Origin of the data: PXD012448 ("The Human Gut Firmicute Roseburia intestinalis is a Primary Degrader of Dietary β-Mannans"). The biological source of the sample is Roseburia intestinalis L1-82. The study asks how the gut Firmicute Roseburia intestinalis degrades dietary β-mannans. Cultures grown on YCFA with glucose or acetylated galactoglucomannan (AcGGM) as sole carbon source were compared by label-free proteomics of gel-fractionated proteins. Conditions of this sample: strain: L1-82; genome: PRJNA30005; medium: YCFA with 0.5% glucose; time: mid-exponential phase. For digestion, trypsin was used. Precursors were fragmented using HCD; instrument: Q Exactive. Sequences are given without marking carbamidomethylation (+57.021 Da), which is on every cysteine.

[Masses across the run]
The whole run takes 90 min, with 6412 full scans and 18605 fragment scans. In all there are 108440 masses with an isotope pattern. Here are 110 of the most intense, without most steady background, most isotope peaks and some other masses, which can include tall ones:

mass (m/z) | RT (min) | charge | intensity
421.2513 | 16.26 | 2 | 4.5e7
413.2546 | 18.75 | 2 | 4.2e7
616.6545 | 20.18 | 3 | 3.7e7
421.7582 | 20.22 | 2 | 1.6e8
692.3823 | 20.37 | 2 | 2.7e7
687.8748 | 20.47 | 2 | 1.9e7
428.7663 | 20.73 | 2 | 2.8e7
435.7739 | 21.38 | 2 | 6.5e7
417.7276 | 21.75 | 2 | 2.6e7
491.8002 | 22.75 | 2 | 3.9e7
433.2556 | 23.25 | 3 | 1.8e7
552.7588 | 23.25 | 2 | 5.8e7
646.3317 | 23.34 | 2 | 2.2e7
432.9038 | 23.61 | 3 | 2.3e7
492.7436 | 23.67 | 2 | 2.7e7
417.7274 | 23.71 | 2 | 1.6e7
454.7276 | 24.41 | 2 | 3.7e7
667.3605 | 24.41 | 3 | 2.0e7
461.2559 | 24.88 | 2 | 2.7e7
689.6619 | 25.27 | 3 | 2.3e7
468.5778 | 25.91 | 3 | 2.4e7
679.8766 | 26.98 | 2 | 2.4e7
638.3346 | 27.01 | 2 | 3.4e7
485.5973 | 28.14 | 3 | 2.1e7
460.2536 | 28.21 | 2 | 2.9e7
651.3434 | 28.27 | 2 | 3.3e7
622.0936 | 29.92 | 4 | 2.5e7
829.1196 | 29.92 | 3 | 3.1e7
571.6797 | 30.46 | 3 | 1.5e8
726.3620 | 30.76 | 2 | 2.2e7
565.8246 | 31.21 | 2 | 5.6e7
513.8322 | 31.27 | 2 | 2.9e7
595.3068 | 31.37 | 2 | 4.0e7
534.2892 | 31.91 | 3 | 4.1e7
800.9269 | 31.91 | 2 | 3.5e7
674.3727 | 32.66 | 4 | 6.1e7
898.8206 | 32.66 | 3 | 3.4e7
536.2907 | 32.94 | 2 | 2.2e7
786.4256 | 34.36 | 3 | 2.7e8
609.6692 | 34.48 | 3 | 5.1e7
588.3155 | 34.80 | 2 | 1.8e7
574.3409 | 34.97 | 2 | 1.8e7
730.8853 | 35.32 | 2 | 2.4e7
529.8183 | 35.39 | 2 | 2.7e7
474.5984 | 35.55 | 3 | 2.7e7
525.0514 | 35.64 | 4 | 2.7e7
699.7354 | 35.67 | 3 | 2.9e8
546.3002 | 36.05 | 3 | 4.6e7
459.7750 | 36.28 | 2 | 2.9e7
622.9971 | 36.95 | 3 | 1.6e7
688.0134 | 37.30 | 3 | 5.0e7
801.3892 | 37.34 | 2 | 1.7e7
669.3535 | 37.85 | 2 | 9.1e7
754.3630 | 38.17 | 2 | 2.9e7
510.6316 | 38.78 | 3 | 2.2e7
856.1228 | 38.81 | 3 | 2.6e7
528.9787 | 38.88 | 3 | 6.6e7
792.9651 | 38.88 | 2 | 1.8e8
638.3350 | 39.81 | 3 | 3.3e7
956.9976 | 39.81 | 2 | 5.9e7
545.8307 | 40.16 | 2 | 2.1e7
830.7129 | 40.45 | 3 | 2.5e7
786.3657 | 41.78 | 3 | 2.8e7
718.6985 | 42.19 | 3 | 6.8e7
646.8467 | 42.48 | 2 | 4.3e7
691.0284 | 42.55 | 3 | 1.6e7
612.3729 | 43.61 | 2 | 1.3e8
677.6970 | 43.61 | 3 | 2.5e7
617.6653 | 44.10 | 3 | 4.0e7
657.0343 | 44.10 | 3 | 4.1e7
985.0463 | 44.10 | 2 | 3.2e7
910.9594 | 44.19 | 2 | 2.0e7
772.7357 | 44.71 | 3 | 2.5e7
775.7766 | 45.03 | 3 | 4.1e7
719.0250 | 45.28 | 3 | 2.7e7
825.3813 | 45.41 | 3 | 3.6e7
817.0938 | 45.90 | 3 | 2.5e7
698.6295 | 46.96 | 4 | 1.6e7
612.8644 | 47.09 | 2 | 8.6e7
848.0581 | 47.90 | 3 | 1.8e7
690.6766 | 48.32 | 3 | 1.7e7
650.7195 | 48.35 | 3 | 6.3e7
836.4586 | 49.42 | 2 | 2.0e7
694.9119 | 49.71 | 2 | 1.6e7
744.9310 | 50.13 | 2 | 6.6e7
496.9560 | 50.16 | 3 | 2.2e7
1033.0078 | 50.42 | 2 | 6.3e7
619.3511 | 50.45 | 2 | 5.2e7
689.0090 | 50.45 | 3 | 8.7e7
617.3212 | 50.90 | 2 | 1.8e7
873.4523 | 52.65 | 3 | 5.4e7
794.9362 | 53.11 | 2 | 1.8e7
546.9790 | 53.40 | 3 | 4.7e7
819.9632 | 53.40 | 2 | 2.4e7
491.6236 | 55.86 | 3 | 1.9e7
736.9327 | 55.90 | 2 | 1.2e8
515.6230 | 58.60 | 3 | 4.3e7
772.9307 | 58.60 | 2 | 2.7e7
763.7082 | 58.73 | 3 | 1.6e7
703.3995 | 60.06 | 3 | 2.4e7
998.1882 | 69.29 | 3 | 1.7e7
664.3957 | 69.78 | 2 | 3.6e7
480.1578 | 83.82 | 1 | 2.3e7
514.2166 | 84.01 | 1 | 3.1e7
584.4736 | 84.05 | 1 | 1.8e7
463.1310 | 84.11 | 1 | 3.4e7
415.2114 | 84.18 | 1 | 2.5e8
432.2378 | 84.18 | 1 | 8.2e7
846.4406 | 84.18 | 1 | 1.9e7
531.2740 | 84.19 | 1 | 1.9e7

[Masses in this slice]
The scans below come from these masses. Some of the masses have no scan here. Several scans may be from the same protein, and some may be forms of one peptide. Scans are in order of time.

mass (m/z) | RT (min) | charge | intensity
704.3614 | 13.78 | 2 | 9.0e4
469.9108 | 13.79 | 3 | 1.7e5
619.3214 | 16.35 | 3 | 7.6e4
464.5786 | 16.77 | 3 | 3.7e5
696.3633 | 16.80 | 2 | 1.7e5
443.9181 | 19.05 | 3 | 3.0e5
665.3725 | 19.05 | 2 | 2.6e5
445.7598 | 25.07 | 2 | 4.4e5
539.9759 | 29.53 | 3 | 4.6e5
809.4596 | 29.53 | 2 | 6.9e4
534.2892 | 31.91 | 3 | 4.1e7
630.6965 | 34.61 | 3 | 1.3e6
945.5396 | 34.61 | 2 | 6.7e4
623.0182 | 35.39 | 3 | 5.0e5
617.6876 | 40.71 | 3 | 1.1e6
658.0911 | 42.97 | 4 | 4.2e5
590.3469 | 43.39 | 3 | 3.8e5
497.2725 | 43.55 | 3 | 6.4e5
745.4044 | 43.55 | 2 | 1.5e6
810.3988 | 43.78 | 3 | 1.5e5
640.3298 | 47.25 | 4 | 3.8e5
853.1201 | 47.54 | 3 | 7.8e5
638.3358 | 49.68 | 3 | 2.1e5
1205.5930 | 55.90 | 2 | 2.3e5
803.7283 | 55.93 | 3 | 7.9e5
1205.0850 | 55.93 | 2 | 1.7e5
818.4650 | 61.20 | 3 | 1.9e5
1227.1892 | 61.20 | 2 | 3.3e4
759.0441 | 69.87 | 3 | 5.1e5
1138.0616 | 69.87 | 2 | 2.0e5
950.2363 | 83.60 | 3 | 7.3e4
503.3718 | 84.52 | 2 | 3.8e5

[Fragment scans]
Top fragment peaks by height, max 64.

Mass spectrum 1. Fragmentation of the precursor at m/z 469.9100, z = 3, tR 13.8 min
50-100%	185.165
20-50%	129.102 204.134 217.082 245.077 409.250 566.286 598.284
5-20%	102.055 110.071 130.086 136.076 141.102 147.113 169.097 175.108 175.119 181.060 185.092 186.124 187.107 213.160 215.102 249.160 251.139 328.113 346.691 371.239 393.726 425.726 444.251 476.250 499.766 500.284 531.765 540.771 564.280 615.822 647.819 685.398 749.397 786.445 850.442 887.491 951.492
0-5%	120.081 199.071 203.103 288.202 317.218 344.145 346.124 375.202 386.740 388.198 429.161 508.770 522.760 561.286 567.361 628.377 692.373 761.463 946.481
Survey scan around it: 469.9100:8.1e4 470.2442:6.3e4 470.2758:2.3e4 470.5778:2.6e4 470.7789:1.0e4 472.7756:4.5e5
Interpreted peaks:
  175.12 y1 +R
  288.20 y2 +I
  564.28 y4 +EM(+15.99)
  692.37 y5 +K
  346.69 y5²⁺
  749.40 y6 +G
  375.20 y6²⁺
  850.44 y7 +T
  425.73 y7²⁺
  951.49 y8 +T
  476.25 y8²⁺
  540.77 y9²⁺ +E
  598.28 y10²⁺ +D
  647.82 y11²⁺ +V
  213.16 b2 +LV
  371.24 y3-CH4SO
  500.28 y4-CH4SO
  628.38 y5-CH4SO
  685.40 y6-CH4SO
  786.45 y7-CH4SO
  393.73 y7-CH4SO²⁺
  887.49 y8-CH4SO
  444.25 y8-CH4SO²⁺
  508.77 y9-CH4SO²⁺
  531.77 y9-H2O²⁺
  566.29 y10-CH4SO²⁺
  615.82 y11-CH4SO²⁺
  185.17 a2
  175.11 int(TT-CO)
  185.09 int(TT-H2O)
  186.12 int(GK)
  187.11 int(VD-CO)
  203.10 int(TT)
  215.10 int(VD)
  217.08 int(DE-CO)
  245.08 int(DE)
  328.11 int(DET-H2O)
  344.15 int(VDE)
  346.12 int(DET)
  102.06 immonium E
Match: LVDETTGKEM(+15.99)IR
Probability: 0.99
From: Bacterial stress protein (yceD_2, C7G892)

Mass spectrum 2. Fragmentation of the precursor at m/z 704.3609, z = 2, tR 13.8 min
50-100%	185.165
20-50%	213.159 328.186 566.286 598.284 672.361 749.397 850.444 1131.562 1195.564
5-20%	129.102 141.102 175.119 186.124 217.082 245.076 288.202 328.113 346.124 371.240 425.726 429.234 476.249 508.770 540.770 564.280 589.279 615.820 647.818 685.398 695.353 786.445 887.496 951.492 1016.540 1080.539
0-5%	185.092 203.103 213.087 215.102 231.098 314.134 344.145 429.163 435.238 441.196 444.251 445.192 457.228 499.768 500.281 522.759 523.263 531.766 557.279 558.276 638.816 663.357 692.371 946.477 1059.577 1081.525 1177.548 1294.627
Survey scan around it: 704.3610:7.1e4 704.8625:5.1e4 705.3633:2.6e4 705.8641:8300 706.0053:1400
Same neutral mass as scan 1, in a different charge state and at about the same time. Shared peaks include that scan's y6, y7, y7²⁺, y8, y8²⁺, y9²⁺, y10²⁺ and y11²⁺.
Interpreted peaks:
  175.12 y1 +R
  288.20 y2 +I
  435.24 y3 +M(+15.99)
  564.28 y4 +E
  692.37 y5 +K
  749.40 y6 +G
  850.44 y7 +T
  425.73 y7²⁺
  951.49 y8 +T
  476.25 y8²⁺
  1080.54 y9 +E
  540.77 y9²⁺
  1195.56 y10 +D
  598.28 y10²⁺
  1294.63 y11 +V
  647.82 y11²⁺
  213.16 b2 +LV
  328.19 b3 +D
  457.23 b4 +E
  558.28 b5 +T
  371.24 y3-CH4SO
  500.28 y4-CH4SO
  685.40 y6-CH4SO
  786.45 y7-CH4SO
  887.50 y8-CH4SO
  444.25 y8-CH4SO²⁺
  1016.54 y9-CH4SO
  508.77 y9-CH4SO²⁺
  531.77 y9-H2O²⁺
  1131.56 y10-CH4SO
  1177.55 y10-H2O
  566.29 y10-CH4SO²⁺
  589.28 y10-H2O²⁺
  615.82 y11-CH4SO²⁺
  638.82 y11-H2O²⁺
  185.17 a2
  429.23 a4
  672.36 p-CH4SO²⁺
  695.35 p-H2O²⁺
  185.09 int(TT-H2O)
  186.12 int(GK)
  203.10 int(TT)
  213.09 int(ET-H2O)
  215.10 int(VD)
  217.08 int(DE-CO)
  231.10 int(ET)
  245.08 int(DE)
  328.11 int(DET-H2O)
  344.15 int(VDE)
  346.12 int(DET)
  445.19 int(VDET)
Match: LVDETTGKEM(+15.99)IR
Probability: 0.99
From: Bacterial stress protein (yceD_2, C7G892)

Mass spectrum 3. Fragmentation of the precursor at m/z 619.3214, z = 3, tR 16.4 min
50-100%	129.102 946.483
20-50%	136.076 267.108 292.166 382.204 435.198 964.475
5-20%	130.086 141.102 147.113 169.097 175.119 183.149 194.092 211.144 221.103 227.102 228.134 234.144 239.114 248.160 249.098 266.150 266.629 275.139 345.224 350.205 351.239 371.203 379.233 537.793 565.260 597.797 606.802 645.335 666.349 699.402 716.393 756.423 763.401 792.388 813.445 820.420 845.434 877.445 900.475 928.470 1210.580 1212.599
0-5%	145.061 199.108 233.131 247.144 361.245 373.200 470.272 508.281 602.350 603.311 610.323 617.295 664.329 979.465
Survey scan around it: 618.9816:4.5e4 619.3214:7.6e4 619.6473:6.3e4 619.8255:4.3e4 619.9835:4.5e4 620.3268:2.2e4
Interpreted peaks:
  147.11 y1 +K
  248.16 y2 +T
  361.25 y3 +I
  508.28 y4 +M(+15.99)
  666.35 y6 +GT
  763.40 y7 +P
  382.20 y7²⁺
  820.42 y8 +G
  877.45 y9 +G
  964.48 y10 +S
  664.33 y13²⁺ +TYV
  228.13 b2 +LN
  792.39 b7
  129.10 y1-H2O
  130.09 y1-NH3
  602.35 y6-CH4SO
  699.40 y7-CH4SO
  350.21 y7-CH4SO²⁺
  373.20 y7-H2O²⁺
  756.42 y8-CH4SO
  813.45 y9-CH4SO
  900.48 y10-CH4SO
  617.30 int(PGTM(+15.99)IT)
  136.08 immonium Y
Match: LNKDGTYVSGGPGTM(+15.99)ITK isolated at M+1
Probability: 0.99
From: Carbamate kinase (ROSINTL182_08148, C7GDZ6)

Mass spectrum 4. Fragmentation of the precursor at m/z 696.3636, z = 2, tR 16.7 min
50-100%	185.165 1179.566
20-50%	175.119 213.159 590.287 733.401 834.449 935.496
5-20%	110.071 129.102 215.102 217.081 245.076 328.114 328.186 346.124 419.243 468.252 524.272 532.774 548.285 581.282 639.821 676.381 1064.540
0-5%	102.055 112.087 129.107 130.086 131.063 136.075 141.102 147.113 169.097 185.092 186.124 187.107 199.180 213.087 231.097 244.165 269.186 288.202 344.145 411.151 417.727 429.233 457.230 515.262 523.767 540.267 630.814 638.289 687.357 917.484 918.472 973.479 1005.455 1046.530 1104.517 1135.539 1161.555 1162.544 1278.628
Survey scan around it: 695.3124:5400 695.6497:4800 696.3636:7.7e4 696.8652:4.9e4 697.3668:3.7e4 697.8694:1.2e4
Against scan 2, the neutral mass is about 15.99 Da lighter. The peaks in common include that scan's b2, b3, b4, y1 and y2. Shifted by that mass: scan 2's y3 to 419.24, y4 to 548.29, y5 to 676.38, y6 to 733.40, y7 to 834.45.
Interpreted peaks:
  175.12 y1 +R
  288.20 y2 +I
  419.24 y3 +M
  548.29 y4 +E
  676.38 y5 +K
  733.40 y6 +G
  834.45 y7 +T
  417.73 y7²⁺
  935.50 y8 +T
  468.25 y8²⁺
  1064.54 y9 +E
  532.77 y9²⁺
  1179.57 y10 +D
  590.29 y10²⁺
  1278.63 y11 +V
  639.82 y11²⁺
  213.16 b2 +LV
  328.19 b3 +D
  457.23 b4 +E
  973.48 b9
  1104.52 b10 +M
  917.48 y8-H2O
  918.47 y8-NH3
  1046.53 y9-H2O
  523.77 y9-H2O²⁺
  1161.56 y10-H2O
  1162.54 y10-NH3
  581.28 y10-H2O²⁺
  630.81 y11-H2O²⁺
  540.27 b5-H2O
  185.17 a2
  429.23 a4
  687.36 p-H2O²⁺
  186.12 int(GK)
  187.11 int(VD-CO)
  213.09 int(ET-H2O)
  215.10 int(VD)
  217.08 int(DE-CO)
  231.10 int(ET)
  245.08 int(DE)
  328.11 int(DET-H2O)
  344.15 int(VDE)
  346.12 int(DET)
  102.06 immonium E
  112.09 immonium R-NH3
Match: LVDETTGKEMIR
Probability: 0.99
From: Bacterial stress protein (yceD_2, C7G892)

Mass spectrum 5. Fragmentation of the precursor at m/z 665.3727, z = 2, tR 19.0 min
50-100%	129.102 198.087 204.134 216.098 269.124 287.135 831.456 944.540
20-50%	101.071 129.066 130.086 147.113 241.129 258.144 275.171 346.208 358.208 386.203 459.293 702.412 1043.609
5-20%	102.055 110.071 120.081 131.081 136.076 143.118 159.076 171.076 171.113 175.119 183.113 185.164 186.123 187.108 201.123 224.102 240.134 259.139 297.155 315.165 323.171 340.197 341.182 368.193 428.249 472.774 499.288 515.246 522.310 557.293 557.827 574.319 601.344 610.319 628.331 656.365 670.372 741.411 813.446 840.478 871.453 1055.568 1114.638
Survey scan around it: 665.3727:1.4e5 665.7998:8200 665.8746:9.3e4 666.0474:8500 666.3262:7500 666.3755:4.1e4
Interpreted peaks:
  147.11 y1 +K
  204.13 y2 +G
  275.17 y3 +A
  346.21 y4 +A
  459.29 y5 +L
  574.32 y6 +D
  702.41 y7 +K
  831.46 y8 +E
  944.54 y9 +I
  472.77 y9²⁺
  1043.61 y10 +V
  522.31 y10²⁺
  1114.64 y11 +A
  557.83 y11²⁺
  601.34 y12²⁺ +S
  129.07 b2 +GA
  216.10 b3 +S
  287.14 b4 +A
  386.20 b5 +V
  499.29 b6 +I
  628.33 b7 +E
  871.45 b9 +KD
  1055.57 b11 +LA
  129.10 y1-H2O
  130.09 y1-NH3
  186.12 y2-H2O
  187.11 y2-NH3
  258.14 y3-NH3
  557.29 y6-NH3
  813.45 y8-H2O
  198.09 b3-H2O
  269.12 b4-H2O
  368.19 b5-H2O
  610.32 b7-H2O
  101.07 a2
  259.14 a4
  358.21 a5
  656.37 p-H2O²⁺
  131.08 int(AS-CO)
  143.12 int(AV-CO)
  159.08 int(AS)
  171.11 int(AV)
  428.25 int(KDLA)
  102.06 immonium E
Match: GASAVIEKDLAAGK
Probability: 0.99
From: Carbamate kinase (ROSINTL182_08148, C7GDZ6)

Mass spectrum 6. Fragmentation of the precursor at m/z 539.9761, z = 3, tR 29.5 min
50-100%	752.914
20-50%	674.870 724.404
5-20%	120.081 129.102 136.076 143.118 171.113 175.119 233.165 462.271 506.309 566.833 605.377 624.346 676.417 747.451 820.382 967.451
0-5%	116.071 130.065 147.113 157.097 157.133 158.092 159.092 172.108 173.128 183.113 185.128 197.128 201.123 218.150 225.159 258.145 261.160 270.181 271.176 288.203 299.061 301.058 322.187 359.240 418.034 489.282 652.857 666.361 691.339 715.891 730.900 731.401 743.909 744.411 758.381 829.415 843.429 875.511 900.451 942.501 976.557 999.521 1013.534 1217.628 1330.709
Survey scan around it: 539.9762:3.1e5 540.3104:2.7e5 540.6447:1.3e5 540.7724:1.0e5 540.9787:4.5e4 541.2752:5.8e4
Interpreted peaks:
  175.12 y1 +R
  288.20 y2 +I
  359.24 y3 +A
  506.31 y4 +F
  605.38 y5 +V
  676.42 y6 +A
  747.45 y7 +A
  875.51 y8 +Q
  976.56 y9 +T
  566.83 y10²⁺ +R
  624.35 y11²⁺ +D
  674.87 y12²⁺ +T
  724.40 y13²⁺ +V
  752.91 y14²⁺ +G
  171.11 b2 +IG
  270.18 b3 +V
  942.50 b9
  1013.53 b10 +A
  1330.71 b13 +VFA
  158.09 y1-NH3
  271.18 y2-NH3
  489.28 y4-NH3
  666.36 y12-NH3²⁺
  715.89 y13-NH3²⁺
  743.91 y14-H2O²⁺
  143.12 a2
  129.10 int(GV-CO)
  157.10 int(GV)
  157.13 int(AI-CO)
  173.13 int(VT-CO)
  183.11 int(VT-H2O)
  185.13 int(AI)
  201.12 int(VT)
  258.15 int(GVT)
  120.08 immonium F
  744.41 y14-H2O²⁺ iso1
Match: IGVTDRTQAAVFAIR
Probability: 0.99
From: Stage 0 sporulation protein A homolog (degU, C7GCL7)
Probably co-isolated: IFENDPFAK (2+), giving y1 147.11, y2 218.15, b2 261.16, y4 462.27, y6 691.34, y7 820.38, y8 967.45

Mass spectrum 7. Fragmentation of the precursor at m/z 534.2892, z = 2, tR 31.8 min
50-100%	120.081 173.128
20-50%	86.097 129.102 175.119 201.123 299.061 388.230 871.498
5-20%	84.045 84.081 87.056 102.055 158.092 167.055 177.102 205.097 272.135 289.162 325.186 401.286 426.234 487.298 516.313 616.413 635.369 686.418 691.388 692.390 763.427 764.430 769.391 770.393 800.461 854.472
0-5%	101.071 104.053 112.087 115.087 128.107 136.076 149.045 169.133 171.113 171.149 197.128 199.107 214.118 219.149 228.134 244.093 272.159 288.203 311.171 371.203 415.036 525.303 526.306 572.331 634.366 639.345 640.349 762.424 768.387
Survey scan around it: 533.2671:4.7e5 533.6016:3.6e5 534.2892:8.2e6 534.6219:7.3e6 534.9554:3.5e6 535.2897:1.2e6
Interpreted peaks: none
Match: unidentified
Seems to contain ions of: TPVQVNEAAGFVVNR (3+), giving y1 175.12, b2 199.11, y2 289.16, y3 388.23, b4 426.23, y4 487.30, b5 525.30, y5 634.37, b6 639.35, y6 691.39, y7 762.42, b7 768.39

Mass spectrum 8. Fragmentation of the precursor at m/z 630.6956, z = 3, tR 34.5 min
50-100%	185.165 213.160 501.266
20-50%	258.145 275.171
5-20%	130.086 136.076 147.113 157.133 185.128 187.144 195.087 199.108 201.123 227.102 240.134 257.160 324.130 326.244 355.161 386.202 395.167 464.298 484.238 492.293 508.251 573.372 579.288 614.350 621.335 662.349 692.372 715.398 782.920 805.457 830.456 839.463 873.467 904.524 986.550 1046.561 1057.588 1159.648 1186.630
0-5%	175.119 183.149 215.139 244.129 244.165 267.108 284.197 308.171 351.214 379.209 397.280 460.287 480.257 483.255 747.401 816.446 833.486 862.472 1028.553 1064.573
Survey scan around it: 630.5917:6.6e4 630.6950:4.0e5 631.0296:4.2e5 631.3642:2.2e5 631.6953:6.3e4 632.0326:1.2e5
Interpreted peaks:
  147.11 y1 +K
  275.17 y2 +Q
  501.27 y4 +PE
  614.35 y5 +L
  715.40 y6 +T
  816.45 y7 +T
  873.47 y8 +G
  986.55 y9 +L
  1057.59 y10 +A
  1186.63 y11 +E
  662.35 y12²⁺ +H
  747.40 y14²⁺ +LG
  782.92 y15²⁺ +A
  839.46 y16²⁺ +I
  213.16 b2 +IV
  326.24 b3 +I
  397.28 b4 +A
  833.49 b8
  904.52 b9 +A
  130.09 y1-NH3
  257.16 y2-H2O
  258.15 y2-NH3
  386.20 y3-H2O
  483.26 y4-H2O
  484.24 y4-NH3
  830.46 y16-H2O²⁺
  185.17 a2
  157.13 int(IA-CO)
  185.13 int(IA)
  187.14 int(TL-CO)
  195.09 int(GH)
  199.11 int(PE-CO)
  215.14 int(TL)
  227.10 int(PE)
  267.11 int(HE)
  284.20 int(VIA)
  308.17 int(LGH)
  324.13 int(GHE)
  355.16 int(PEQ)
  379.21 int(ALGH)
  395.17 int(GHEA)
Match: IVIALGHEALGTTLPEQK
Probability: 0.99
From: Carbamate kinase (ROSINTL182_08148, C7GDZ6)

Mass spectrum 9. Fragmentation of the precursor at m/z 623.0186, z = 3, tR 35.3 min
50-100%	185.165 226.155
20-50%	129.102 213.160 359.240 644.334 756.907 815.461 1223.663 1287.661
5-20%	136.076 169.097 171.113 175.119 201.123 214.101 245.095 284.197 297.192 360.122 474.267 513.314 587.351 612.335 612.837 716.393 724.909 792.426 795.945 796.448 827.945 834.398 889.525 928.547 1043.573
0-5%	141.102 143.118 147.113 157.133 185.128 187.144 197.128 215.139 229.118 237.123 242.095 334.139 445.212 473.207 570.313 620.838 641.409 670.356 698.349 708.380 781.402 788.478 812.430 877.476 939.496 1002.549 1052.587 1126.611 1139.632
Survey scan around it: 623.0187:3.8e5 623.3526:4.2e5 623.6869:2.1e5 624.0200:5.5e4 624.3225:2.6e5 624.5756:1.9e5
Interpreted peaks:
  175.12 y1 +R
  359.24 y3 +AI
  474.27 y4 +D
  587.35 y5 +I
  716.39 y6 +E
  815.46 y7 +V
  928.55 y8 +I
  1043.57 y9 +D
  1287.66 y11 +PM(+15.99)
  644.33 y11²⁺
  708.38 y12²⁺ +K
  756.91 y13²⁺ +P
  792.43 y14²⁺ +A
  827.95 y15²⁺ +A
  877.48 y16²⁺ +V
  213.16 b2 +IV
  284.20 b3 +A
  939.50 b9
  1052.59 b10 +I
  1126.61 y10-CH4SO
  1223.66 y11-CH4SO
  612.34 y11-CH4SO²⁺
  724.91 y13-CH4SO²⁺
  795.95 y15-CH4SO²⁺
  185.17 a2
  141.10 int(AP-CO)
  143.12 int(VA-CO)
  157.13 int(AI-CO)
  169.10 int(AP)
  171.11 int(VA)
  185.13 int(AI)
  201.12 int(DI-CO)
  226.16 int(PK)
  229.12 int(DI)
  245.10 int(PM(+15.99))
  297.19 int(APK)
  360.12 int(PM(+15.99)D)
  473.21 int(PM(+15.99)DI)
  698.35 int(PKPM(+15.99)DI)
  612.84 y11-CH4SO²⁺ iso1
  796.45 y15-CH4SO²⁺ iso1
Match: IVAAPKPM(+15.99)DIVEIDAIR
Probability: 0.99
From: Carbamate kinase (ROSINTL182_08148, C7GDZ6)

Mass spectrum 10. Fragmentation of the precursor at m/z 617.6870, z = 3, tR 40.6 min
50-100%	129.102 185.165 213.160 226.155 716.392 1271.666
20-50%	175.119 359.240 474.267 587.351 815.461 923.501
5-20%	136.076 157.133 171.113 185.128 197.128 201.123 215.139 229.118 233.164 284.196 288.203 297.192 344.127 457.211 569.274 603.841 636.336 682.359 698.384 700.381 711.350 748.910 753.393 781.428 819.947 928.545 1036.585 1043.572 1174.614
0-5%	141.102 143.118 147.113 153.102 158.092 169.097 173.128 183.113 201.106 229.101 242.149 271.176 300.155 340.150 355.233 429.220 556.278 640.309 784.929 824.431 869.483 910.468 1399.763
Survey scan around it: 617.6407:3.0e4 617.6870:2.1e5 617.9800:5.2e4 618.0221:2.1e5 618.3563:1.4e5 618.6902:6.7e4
Against scan 9, the neutral mass is about 15.99 Da lighter. Recurring here: scan 9's y1, y3, y4, y5, y6, y7, y8 and y9. Moved by the same mass, divided by the ion's charge: that scan's b9 to 923.50, b10 to 1036.59, y11 to 1271.67, y11²⁺ to 636.34, y12²⁺ to 700.38.
Interpreted peaks:
  175.12 y1 +R
  288.20 y2 +I
  359.24 y3 +A
  474.27 y4 +D
  587.35 y5 +I
  716.39 y6 +E
  815.46 y7 +V
  928.55 y8 +I
  1043.57 y9 +D
  1174.61 y10 +M
  1271.67 y11 +P
  636.34 y11²⁺
  1399.76 y12 +K
  700.38 y12²⁺
  748.91 y13²⁺ +P
  819.95 y15²⁺ +AA
  869.48 y16²⁺ +V
  213.16 b2 +IV
  284.20 b3 +A
  355.23 b4 +A
  923.50 b9
  1036.59 b10 +I
  158.09 y1-NH3
  271.18 y2-NH3
  698.38 y6-H2O
  185.17 a2
  141.10 int(AP-CO)
  143.12 int(VA-CO)
  157.13 int(AI-CO)
  169.10 int(AP)
  171.11 int(VA)
  185.13 int(AI)
  201.11 int(PM-CO)
  201.12 int(DI-CO)
  226.16 int(PK)
  229.10 int(PM)
  229.12 int(DI)
  242.15 int(VAA)
  297.19 int(APK)
  300.16 int(IDA)
  344.13 int(PMD)
  457.21 int(PMDI)
  556.28 int(PMDIV)
  569.27 int(PKPMD)
  682.36 int(PKPMDI)
Match: IVAAPKPMDIVEIDAIR
Probability: 0.99
From: Carbamate kinase (ROSINTL182_08148, C7GDZ6)

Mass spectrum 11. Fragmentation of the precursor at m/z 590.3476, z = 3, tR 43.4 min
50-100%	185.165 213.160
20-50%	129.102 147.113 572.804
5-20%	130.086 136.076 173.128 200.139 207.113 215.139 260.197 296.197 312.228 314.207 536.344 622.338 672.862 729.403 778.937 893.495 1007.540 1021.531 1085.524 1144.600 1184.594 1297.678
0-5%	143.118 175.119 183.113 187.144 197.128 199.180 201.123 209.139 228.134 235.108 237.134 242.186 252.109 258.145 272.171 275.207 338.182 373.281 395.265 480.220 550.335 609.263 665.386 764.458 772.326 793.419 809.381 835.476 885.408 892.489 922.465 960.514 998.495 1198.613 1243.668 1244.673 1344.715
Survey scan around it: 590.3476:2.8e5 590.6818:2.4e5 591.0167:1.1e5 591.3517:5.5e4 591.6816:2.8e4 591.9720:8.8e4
Interpreted peaks:
  147.11 y1 +K
  260.20 y2 +L
  373.28 y3 +L
  187.14 y3²⁺
  536.34 y4 +Y
  665.39 y5 +E
  764.46 y6 +V
  893.50 y7 +E
  1007.54 y8 +N
  1144.60 y9 +H
  572.80 y9²⁺
  1243.67 y10 +V
  622.34 y10²⁺
  1344.72 y11 +T
  672.86 y11²⁺
  729.40 y12²⁺ +L
  778.94 y13²⁺ +V
  835.48 y14²⁺ +L
  213.16 b2 +VL
  312.23 b3 +V
  129.10 y1-H2O
  130.09 y1-NH3
  242.19 y2-H2O
  185.17 a2
  173.13 int(TV-CO)
  183.11 int(TV-H2O)
  197.13 int(LT-H2O)
  201.12 int(TV)
  209.14 int(VH-CO)
  215.14 int(LT)
  237.13 int(VH)
  252.11 int(HN)
  296.20 int(VLT-H2O)
  314.21 int(VLT)
  338.18 int(TVH)
  480.22 int(VHNE)
  136.08 immonium Y
  1244.67 y10 iso1
Match: VLVLTVHNEVEYLLK
Probability: 0.99
From: Stage 0 sporulation protein A homolog (degU, C7GCL7)

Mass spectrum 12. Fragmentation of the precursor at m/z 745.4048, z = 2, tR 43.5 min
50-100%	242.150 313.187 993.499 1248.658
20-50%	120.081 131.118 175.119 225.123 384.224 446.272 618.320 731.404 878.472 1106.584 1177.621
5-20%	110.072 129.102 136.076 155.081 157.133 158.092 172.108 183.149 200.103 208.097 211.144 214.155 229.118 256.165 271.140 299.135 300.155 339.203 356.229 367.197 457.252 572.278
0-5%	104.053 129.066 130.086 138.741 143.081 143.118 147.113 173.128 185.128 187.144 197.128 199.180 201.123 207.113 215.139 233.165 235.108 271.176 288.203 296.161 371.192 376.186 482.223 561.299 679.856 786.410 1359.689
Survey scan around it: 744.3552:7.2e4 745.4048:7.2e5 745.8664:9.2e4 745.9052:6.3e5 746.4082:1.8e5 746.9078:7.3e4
Interpreted peaks:
  175.12 y1 +R
  288.20 y2 +I
  446.27 y4 +SA
  561.30 y5 +D
  618.32 y6 +G
  731.40 y7 +I
  878.47 y8 +F
  993.50 y9 +D
  1106.58 y10 +I
  1177.62 y11 +A
  1248.66 y12 +A
  242.15 b2 +IQ
  313.19 b3 +A
  384.22 b4 +A
  158.09 y1-NH3
  271.18 y2-NH3
  1359.69 y13-NH3
  679.86 y13-H2O²⁺
  225.12 b2-NH3
  296.16 b3-NH3
  367.20 b4-NH3
  214.16 a2
  356.23 a4
  143.08 int(AA)
  157.13 int(AI-CO)
  172.11 int(QA-CO)
  185.13 int(AI)
  200.10 int(QA)
  201.12 int(ID-CO)
  229.12 int(ID)
  256.17 int(AAI)
  271.14 int(QAA)
  300.16 int(AID)
  371.19 int(AAID)
  376.19 int(IDF)
  120.08 immonium F
Match: IQAAIDFIGDSAIR
Probability: 0.99
From: Carbamate kinase (ROSINTL182_08148, C7GDZ6)

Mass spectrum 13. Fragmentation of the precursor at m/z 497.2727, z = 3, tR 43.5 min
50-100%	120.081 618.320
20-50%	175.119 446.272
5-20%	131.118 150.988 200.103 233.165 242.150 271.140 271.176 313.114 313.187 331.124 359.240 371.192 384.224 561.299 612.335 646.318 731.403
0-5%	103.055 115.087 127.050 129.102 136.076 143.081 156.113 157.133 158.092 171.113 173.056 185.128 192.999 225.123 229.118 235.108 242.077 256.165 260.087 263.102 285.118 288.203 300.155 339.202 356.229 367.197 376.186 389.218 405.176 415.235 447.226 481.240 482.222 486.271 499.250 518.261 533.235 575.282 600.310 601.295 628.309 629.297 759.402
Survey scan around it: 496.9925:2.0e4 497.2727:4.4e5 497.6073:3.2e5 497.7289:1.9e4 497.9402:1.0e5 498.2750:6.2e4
Same neutral mass as scan 12, at another charge and at about the same time. Shared peaks include scan 12's b3, b4, y1, y2, y4, y5, y6 and y7.
Interpreted peaks:
  175.12 y1 +R
  288.20 y2 +I
  359.24 y3 +A
  446.27 y4 +S
  561.30 y5 +D
  618.32 y6 +G
  731.40 y7 +I
  242.15 b2 +IQ
  313.19 b3 +A
  384.22 b4 +A
  612.34 b6 +ID
  759.40 b7 +F
  158.09 y1-NH3
  271.18 y2-NH3
  600.31 y6-H2O
  601.30 y6-NH3
  225.12 b2-NH3
  367.20 b4-NH3
  356.23 a4
  115.09 int(AA-CO)
  143.08 int(AA)
  157.13 int(AI-CO)
  171.11 int(IG)
  173.06 int(GD)
  185.13 int(AI)
  200.10 int(QA)
  229.12 int(ID)
  235.11 int(DF-CO)
  242.08 int(GDS-H2O)
  256.17 int(AAI)
  260.09 int(GDS)
  263.10 int(DF)
  271.14 int(QAA)
  300.16 int(AID)
  331.12 int(GDSA)
  371.19 int(AAID)
  376.19 int(IDF)
  447.23 int(AIDF)
  120.08 immonium F
Match: IQAAIDFIGDSAIR
Probability: 0.98
From: Carbamate kinase (ROSINTL182_08148, C7GDZ6)

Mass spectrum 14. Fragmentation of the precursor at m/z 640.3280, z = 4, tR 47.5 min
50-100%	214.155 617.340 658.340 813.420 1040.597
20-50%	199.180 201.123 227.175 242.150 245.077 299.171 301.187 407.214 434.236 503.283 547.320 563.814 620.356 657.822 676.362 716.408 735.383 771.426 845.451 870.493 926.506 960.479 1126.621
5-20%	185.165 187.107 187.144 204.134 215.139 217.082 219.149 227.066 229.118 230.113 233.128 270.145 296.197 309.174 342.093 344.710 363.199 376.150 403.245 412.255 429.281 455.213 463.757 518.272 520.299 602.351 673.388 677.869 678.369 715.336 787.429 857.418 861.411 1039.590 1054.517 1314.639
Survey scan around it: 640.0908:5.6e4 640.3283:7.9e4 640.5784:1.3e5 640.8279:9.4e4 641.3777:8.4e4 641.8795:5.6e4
Interpreted peaks: none
Match: no reliable match

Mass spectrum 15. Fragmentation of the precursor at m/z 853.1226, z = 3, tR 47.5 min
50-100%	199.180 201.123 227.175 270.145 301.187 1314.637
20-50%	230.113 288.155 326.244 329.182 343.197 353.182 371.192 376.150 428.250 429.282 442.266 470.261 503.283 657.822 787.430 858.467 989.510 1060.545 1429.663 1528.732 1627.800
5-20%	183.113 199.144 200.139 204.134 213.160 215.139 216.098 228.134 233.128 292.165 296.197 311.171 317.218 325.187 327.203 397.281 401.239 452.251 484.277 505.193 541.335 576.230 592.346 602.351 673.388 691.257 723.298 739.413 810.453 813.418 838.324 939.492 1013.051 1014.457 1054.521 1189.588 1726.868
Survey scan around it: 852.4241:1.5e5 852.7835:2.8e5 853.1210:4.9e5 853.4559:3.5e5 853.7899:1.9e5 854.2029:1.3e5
Interpreted peaks:
  204.13 y2 +GK
  301.19 y3 +P
  429.28 y4 +K
  592.35 y5 +Y
  739.41 y6 +F
  810.45 y7 +A
  939.49 y8 +E
  1054.52 y9 +D
  1314.64 y11 +PY
  657.82 y11²⁺
  1429.66 y12 +D
  1528.73 y13 +V
  1627.80 y14 +V
  1726.87 y15 +V
  201.12 b2 +TV
  288.16 b3 +S
  183.11 b2-H2O
  270.15 b3-H2O
  371.19 b4-H2O
  470.26 b5-H2O
  199.14 int(VV)
  200.14 int(QV-CO)
  213.16 int(VL)
  215.14 int(LT)
  228.13 int(QV)
  230.11 int(TQ)
  292.17 int(YK)
  311.17 int(TQV-H2O)
  325.19 int(LTQ-H2O)
  327.20 int(QVV)
  329.18 int(TQV)
  343.20 int(LTQ)
  376.15 int(DPY)
  401.24 int(STVL)
  428.25 int(TQVV)
  442.27 int(VLTQ)
  505.19 int(PYDE)
  576.23 int(PYDEA)
  723.30 int(PYDEAF)
Match: TVSTVLTQVVVDPYDEAFYKPGK isolated at M+1
Probability: 0.98
From: Carbamate kinase (ROSINTL182_08148, C7GDZ6)

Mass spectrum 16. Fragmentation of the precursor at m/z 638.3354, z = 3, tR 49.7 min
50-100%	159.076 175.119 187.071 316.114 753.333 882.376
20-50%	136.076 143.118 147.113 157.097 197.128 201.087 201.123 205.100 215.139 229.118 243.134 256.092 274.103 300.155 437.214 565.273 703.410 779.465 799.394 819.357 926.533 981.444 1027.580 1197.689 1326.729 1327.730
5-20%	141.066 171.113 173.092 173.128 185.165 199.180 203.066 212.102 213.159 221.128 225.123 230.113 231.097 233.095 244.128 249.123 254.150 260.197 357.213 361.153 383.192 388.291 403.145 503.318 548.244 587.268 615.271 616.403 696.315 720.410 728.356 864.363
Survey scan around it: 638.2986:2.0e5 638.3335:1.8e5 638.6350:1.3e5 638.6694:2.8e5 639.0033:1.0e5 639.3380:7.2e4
Interpreted peaks:
  147.11 y1 +K
  260.20 y2 +L
  388.29 y3 +K
  503.32 y4 +D
  616.40 y5 +L
  779.47 y6 +Y
  926.53 y7 +F
  1027.58 y8 +T
  1197.69 y10 +GL
  1326.73 y11 +E
  720.41 y12²⁺ +I
  159.08 b2 +AS
  274.10 b3 +D
  587.27 b6 +AEI
  141.07 b2-H2O
  256.09 b3-H2O
  300.16 int(IEG)
  316.11 int(DAE)
  357.21 int(LDK)
  403.15 int(SDAE)
  136.08 immonium Y
  1327.73 y11 iso1
Match: ASDAEIEGLTFYLDKLK
Probability: 0.99
From: HTH-type transcriptional regulator Mce2R (mce2R, C7GDT8)

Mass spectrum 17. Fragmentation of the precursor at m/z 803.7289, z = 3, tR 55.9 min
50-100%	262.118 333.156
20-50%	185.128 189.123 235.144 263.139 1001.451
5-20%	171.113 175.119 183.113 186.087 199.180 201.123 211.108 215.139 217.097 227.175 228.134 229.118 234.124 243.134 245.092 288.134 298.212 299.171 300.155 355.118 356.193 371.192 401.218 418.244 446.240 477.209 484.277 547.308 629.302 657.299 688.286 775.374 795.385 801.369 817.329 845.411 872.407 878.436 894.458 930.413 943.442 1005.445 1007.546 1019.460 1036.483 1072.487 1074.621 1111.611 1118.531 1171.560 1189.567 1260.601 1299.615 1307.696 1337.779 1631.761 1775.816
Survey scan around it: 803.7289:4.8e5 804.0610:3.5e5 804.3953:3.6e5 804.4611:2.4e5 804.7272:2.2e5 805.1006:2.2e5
Interpreted peaks:
  189.12 y2 +VA
  845.41 y8
  1005.45 y9 +C
  1118.53 y10 +L
  1189.57 y11 +A
  1260.60 y12 +A
  262.12 b2 +FN
  333.16 b3 +A
  446.24 b4 +I
  1036.48 b11
  171.11 y2-H2O
  300.16 y3-H2O
  1171.56 y11-H2O
  245.09 b2-NH3
  629.30 b7-H2O
  1019.46 b11-NH3
  234.12 a2
  418.24 a4
  186.09 int(NA)
  201.12 int(EV-CO)
  211.11 int(EV-H2O)
  215.14 int(IE-CO)
  228.13 int(GGL)
  229.12 int(EV)
  243.13 int(IE)
  299.17 int(NAI)
  355.12 int(CGH)
  356.19 int(NAIG)
Match: FNAIGSGFQGGLAALCGHYGIEVA
Probability: 0.90
From: Bacterial stress protein (yceD_2, C7G892)
Probably co-isolated: IAIADILVDEGYIAK (2+), giving b2 185.13, b3 298.21, b5 484.28, y7 795.39, y8 894.46, y9 1007.55

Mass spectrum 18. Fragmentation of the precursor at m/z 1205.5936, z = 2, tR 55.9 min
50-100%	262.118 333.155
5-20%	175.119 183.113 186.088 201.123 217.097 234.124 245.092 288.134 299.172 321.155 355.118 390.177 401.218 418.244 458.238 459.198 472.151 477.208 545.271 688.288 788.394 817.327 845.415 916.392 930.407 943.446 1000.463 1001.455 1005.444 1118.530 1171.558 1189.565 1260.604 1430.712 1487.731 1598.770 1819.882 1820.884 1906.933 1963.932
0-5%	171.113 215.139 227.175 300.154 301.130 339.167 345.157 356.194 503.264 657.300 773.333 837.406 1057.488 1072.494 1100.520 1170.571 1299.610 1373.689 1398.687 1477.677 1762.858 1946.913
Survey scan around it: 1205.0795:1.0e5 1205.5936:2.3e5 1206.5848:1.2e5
Interpreted peaks:
  788.39 y7
  845.42 y8 +G
  1005.44 y9 +C
  1118.53 y10 +L
  1189.57 y11 +A
  1260.60 y12 +A
  1373.69 y13 +L
  1430.71 y14 +G
  1487.73 y15 +G
  1762.86 y17 +FQ
  1819.88 y18 +G
  1963.93 y20 +GS
  262.12 b2 +FN
  333.16 b3 +A
  503.26 b5 +IG
  171.11 y2-H2O
  300.15 y3-H2O
  1100.52 y10-H2O
  1171.56 y11-H2O
  1598.77 y16-NH3
  1946.91 y20-NH3
  245.09 b2-NH3
  234.12 a2
  186.09 int(NA)
  299.17 int(NAI)
  301.13 int(HY)
  345.16 int(ALC)
  355.12 int(CGH)
  356.19 int(NAIG)
  390.18 int(GFQG)
  1820.88 y18 iso1
Match: FNAIGSGFQGGLAALCGHYGIEVA isolated at M+1
Probability: 0.99
From: Bacterial stress protein (yceD_2, C7G892)

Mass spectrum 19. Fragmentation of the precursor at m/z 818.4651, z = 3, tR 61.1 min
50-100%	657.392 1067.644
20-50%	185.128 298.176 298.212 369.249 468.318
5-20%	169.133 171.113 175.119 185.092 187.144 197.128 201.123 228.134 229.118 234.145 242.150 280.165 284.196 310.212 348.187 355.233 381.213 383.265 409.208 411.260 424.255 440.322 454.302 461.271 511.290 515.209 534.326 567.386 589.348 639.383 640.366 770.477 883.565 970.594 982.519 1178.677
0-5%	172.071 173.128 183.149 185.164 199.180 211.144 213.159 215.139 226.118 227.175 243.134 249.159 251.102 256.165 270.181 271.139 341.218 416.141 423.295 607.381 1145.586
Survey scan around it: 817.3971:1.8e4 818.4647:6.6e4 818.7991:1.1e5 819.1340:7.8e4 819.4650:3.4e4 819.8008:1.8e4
Interpreted peaks:
  234.15 y2 +SK
  348.19 y3 +N
  461.27 y4 +L
  657.39 y6 +PV
  770.48 y7 +I
  883.57 y8 +L
  970.59 y9 +S
  1067.64 y10 +P
  534.33 y10²⁺
  185.13 b2 +AI
  298.21 b3 +L
  369.25 b4 +A
  468.32 b5 +V
  567.39 b6 +V
  982.52 b10
  1145.59 b11 +Y
  639.38 y6-H2O
  640.37 y6-NH3
  1178.68 y11-NH3
  589.35 y11-H2O²⁺
  440.32 a5
  169.13 int(PV-CO)
  171.11 int(AV)
  172.07 int(NG)
  173.13 int(SL-CO)
  183.15 int(IP-CO)
  185.09 int(PS)
  185.16 int(VL-CO)
  197.13 int(PV)
  199.18 int(IL-CO)
  201.12 int(SL)
  211.14 int(IP)
  213.16 int(VL)
  226.12 int(QP)
  227.18 int(IL)
  228.13 int(LN)
  242.15 int(IQ)
  270.18 int(AVV)
  271.14 int(VNG)
  280.17 int(PSL-H2O)
  284.20 int(LAV)
  298.18 int(PSL)
  310.21 int(IPV)
  383.27 int(LAVV)
  411.26 int(PSLI)
  416.14 int(NGED)
  423.30 int(LIPV)
  424.26 int(PVLN)
  511.29 int(PVLNS)
  607.38 int(PSLIPV)
Match: AILAVVNGEDYIQPSLIPVLNSK
Probability: 0.99
From: Stage 0 sporulation protein A homolog (degU, C7GCL7)

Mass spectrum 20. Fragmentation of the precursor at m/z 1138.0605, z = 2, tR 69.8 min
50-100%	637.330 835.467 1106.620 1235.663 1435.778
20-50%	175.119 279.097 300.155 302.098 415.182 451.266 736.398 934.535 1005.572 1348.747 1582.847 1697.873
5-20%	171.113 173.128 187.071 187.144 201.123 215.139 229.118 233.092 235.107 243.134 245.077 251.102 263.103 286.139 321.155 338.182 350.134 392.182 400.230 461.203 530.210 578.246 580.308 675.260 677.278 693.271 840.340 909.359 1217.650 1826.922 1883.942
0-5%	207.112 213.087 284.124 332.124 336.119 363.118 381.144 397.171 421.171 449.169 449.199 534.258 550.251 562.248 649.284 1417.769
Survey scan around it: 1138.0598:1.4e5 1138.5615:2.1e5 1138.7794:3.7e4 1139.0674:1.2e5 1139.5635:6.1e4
Interpreted peaks:
  175.12 y1 +R
  338.18 y2 +Y
  451.27 y3 +L
  580.31 y4 +E
  637.33 y5 +G
  736.40 y6 +V
  835.47 y7 +V
  934.54 y8 +V
  1005.57 y9 +A
  1106.62 y10 +T
  1235.66 y11 +E
  1348.75 y12 +I
  1435.78 y13 +S
  1582.85 y14 +F
  1697.87 y15 +D
  1826.92 y16 +E
  1883.94 y17 +G
  279.10 b2 +YD
  392.18 b3 +L
  449.20 b4 +G
  578.25 b5 +E
  693.27 b6 +D
  840.34 b7 +F
  321.16 y2-NH3
  1217.65 y11-H2O
  1417.77 y13-H2O
  675.26 b6-H2O
  909.36 b8-H2O
  251.10 a2
  550.25 a5
  171.11 int(LG)
  173.13 int(SI-CO)
  187.07 int(GE)
  201.12 int(SI)
  207.11 int(FS-CO)
  215.14 int(IE-CO)
  229.12 int(DL)
  235.11 int(FS)
  243.13 int(IE)
  245.08 int(ED)
  263.10 int(DF)
  286.14 int(DLG)
  300.16 int(LGE)
  302.10 int(GED)
  332.12 int(DFS-H2O)
  350.13 int(DFS)
  415.18 int(DLGE)
  449.17 int(GEDF)
Match: YDLGEDFSIETAVVVGELYR
Probability: 0.99
From: Bacterial stress protein (yceD_2, C7G892)

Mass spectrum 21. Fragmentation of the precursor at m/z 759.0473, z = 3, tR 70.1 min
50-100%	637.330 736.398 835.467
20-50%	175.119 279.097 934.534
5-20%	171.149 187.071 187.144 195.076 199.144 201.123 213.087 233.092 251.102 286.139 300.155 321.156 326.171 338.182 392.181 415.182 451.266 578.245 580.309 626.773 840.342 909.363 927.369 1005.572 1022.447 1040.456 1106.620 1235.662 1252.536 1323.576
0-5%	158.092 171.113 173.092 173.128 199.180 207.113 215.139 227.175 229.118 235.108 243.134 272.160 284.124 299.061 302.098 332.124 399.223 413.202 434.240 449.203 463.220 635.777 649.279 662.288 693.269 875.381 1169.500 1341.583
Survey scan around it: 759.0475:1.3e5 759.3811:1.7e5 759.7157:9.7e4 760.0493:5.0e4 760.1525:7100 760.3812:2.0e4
The same neutral mass as scan 20, in a different charge state and at about the same time. The peaks in common include that scan's y4, y5, y6, y7, y8, y9, y10 and y11.
Interpreted peaks:
  175.12 y1 +R
  338.18 y2 +Y
  451.27 y3 +L
  580.31 y4 +E
  637.33 y5 +G
  736.40 y6 +V
  835.47 y7 +V
  934.53 y8 +V
  1005.57 y9 +A
  1106.62 y10 +T
  1235.66 y11 +E
  279.10 b2 +YD
  392.18 b3 +L
  449.20 b4 +G
  578.25 b5 +E
  693.27 b6 +D
  840.34 b7 +F
  927.37 b8 +S
  1040.46 b9 +I
  1169.50 b10 +E
  1341.58 b12 +TA
  158.09 y1-NH3
  321.16 y2-NH3
  434.24 y3-NH3
  909.36 b8-H2O
  1022.45 b9-H2O
  1252.54 b11-H2O
  1323.58 b12-H2O
  251.10 a2
  171.11 int(LG)
  171.15 int(VV-CO)
  173.09 int(TA)
  173.13 int(SI-CO)
  187.07 int(GE)
  199.14 int(VV)
  201.12 int(SI)
  207.11 int(FS-CO)
  215.14 int(IE-CO)
  229.12 int(DL)
  235.11 int(FS)
  243.13 int(IE)
  272.16 int(TAV)
  286.14 int(DLG)
  300.16 int(LGE)
  302.10 int(GED)
  399.22 int(VGEL)
  415.18 int(DLGE)
  463.22 int(DFSI)
Match: YDLGEDFSIETAVVVGELYR
Probability: 0.99
From: Bacterial stress protein (yceD_2, C7G892)

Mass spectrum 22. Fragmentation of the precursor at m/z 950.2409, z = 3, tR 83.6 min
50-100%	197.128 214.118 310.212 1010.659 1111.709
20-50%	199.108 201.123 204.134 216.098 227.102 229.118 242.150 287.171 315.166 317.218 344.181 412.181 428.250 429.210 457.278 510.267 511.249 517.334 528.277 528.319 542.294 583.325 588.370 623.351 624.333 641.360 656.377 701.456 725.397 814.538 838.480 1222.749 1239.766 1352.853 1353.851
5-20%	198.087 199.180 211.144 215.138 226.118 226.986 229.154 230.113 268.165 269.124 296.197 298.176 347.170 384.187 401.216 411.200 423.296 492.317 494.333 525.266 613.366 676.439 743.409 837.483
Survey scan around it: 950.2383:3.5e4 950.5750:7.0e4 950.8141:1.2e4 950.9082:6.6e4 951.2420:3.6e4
Interpreted peaks:
  204.13 y2 +GK
  317.22 y3 +L
  517.33 y5 +SL
  588.37 y6 +A
  701.46 y7 +I
  814.54 y8 +I
  1010.66 y10 +PV
  1111.71 y11 +T
  1239.77 y12 +Q
  1352.85 y13 +L
  214.12 b2 +VN
  315.17 b3 +T
  429.21 b5 +GG
  528.28 b6 +V
  641.36 b7 +I
  837.48 b9 +PV
  1222.75 y12-NH3
  411.20 b5-H2O
  412.18 b5-NH3
  510.27 b6-H2O
  511.25 b6-NH3
  623.35 b7-H2O
  624.33 b7-NH3
  287.17 a3
  401.22 a5
  613.37 a7
  197.13 int(PV)
  198.09 int(NT-H2O)
  199.11 int(TP)
  201.12 int(SL)
  211.14 int(IP)
  216.10 int(NT)
  230.11 int(QT)
  242.15 int(LQ)
  298.18 int(TPV)
  310.21 int(VIP)
  347.17 int(FAQ)
  423.30 int(IPVI)
  457.28 int(PVIF)
  494.33 int(PVIIA)
  528.32 int(PVIFA)
  656.38 int(PVIFAQ)
  1353.85 y13 iso1
Match: VNTGGVIPVIFAQSLLQTPVIIASLLGK
Probability: 0.99
From: Protein translocase subunit SecY (secY, C7GCY4)

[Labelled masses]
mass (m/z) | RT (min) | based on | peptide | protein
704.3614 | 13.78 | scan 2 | LVDETTGKEM(+15.99)IR | Bacterial stress protein (C7G892)
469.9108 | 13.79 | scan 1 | LVDETTGKEM(+15.99)IR | Bacterial stress protein (C7G892)
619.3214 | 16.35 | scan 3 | LNKDGTYVSGGPGTM(+15.99)ITK isolated at M+1 | Carbamate kinase (C7GDZ6)
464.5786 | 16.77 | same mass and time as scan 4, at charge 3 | LVDETTGKEMIR | Bacterial stress protein (C7G892)
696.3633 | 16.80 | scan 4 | LVDETTGKEMIR | Bacterial stress protein (C7G892)
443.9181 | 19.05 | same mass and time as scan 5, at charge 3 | GASAVIEKDLAAGK | Carbamate kinase (C7GDZ6)
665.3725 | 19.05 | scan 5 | GASAVIEKDLAAGK | Carbamate kinase (C7GDZ6)
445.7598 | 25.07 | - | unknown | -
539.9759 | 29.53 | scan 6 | IGVTDRTQAAVFAIR | degU
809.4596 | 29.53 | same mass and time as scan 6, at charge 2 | IGVTDRTQAAVFAIR | degU
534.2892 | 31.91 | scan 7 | unknown | -
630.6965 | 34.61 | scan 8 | IVIALGHEALGTTLPEQK | Carbamate kinase (C7GDZ6)
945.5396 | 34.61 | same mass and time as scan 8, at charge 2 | IVIALGHEALGTTLPEQK | Carbamate kinase (C7GDZ6)
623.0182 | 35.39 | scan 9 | IVAAPKPM(+15.99)DIVEIDAIR | Carbamate kinase (C7GDZ6)
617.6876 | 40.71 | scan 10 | IVAAPKPMDIVEIDAIR | Carbamate kinase (C7GDZ6)
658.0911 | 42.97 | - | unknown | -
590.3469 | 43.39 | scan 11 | VLVLTVHNEVEYLLK | degU
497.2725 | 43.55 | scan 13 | IQAAIDFIGDSAIR | Carbamate kinase (C7GDZ6)
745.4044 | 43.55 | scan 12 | IQAAIDFIGDSAIR | Carbamate kinase (C7GDZ6)
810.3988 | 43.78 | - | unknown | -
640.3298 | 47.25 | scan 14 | unknown | -
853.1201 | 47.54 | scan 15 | TVSTVLTQVVVDPYDEAFYKPGK isolated at M+1 | Carbamate kinase (C7GDZ6)
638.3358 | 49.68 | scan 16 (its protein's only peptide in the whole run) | ASDAEIEGLTFYLDKLK | mce2R (rests on one peptide)
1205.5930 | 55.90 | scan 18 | FNAIGSGFQGGLAALCGHYGIEVA isolated at M+1 | Bacterial stress protein (C7G892)
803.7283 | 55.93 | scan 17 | FNAIGSGFQGGLAALCGHYGIEVA | Bacterial stress protein (C7G892)
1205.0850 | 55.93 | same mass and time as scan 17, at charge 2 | FNAIGSGFQGGLAALCGHYGIEVA | Bacterial stress protein (C7G892)
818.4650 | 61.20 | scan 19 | AILAVVNGEDYIQPSLIPVLNSK | degU
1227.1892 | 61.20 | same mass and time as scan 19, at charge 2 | AILAVVNGEDYIQPSLIPVLNSK | degU
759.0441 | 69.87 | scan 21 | YDLGEDFSIETAVVVGELYR | Bacterial stress protein (C7G892)
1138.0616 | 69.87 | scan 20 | YDLGEDFSIETAVVVGELYR | Bacterial stress protein (C7G892)
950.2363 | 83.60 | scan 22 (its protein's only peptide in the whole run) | VNTGGVIPVIFAQSLLQTPVIIASLLGK | secY (rests on one peptide)
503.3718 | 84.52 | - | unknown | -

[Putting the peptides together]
- Scans 1, 2, 4, 17, 18, 20 and 21: 3 peptides of Bacterial stress protein (yceD_2, C7G892). These scans cover residues 132-163 and 170-193 of its 193 residues.
- Scans 3, 5, 8, 9, 10, 12, 13 and 15: 6 peptides of Carbamate kinase (ROSINTL182_08148, C7GDZ6). These scans cover residues 16-33, 116-138, 169-185, 213-226, 283-296 and 303-320 of its 320 residues.
- Scans 6, 11 and 19: 3 peptides of Stage 0 sporulation protein A homolog (degU, C7GCL7). These scans cover residues 79-93, 115-137 and 193-207 of its 213 residues.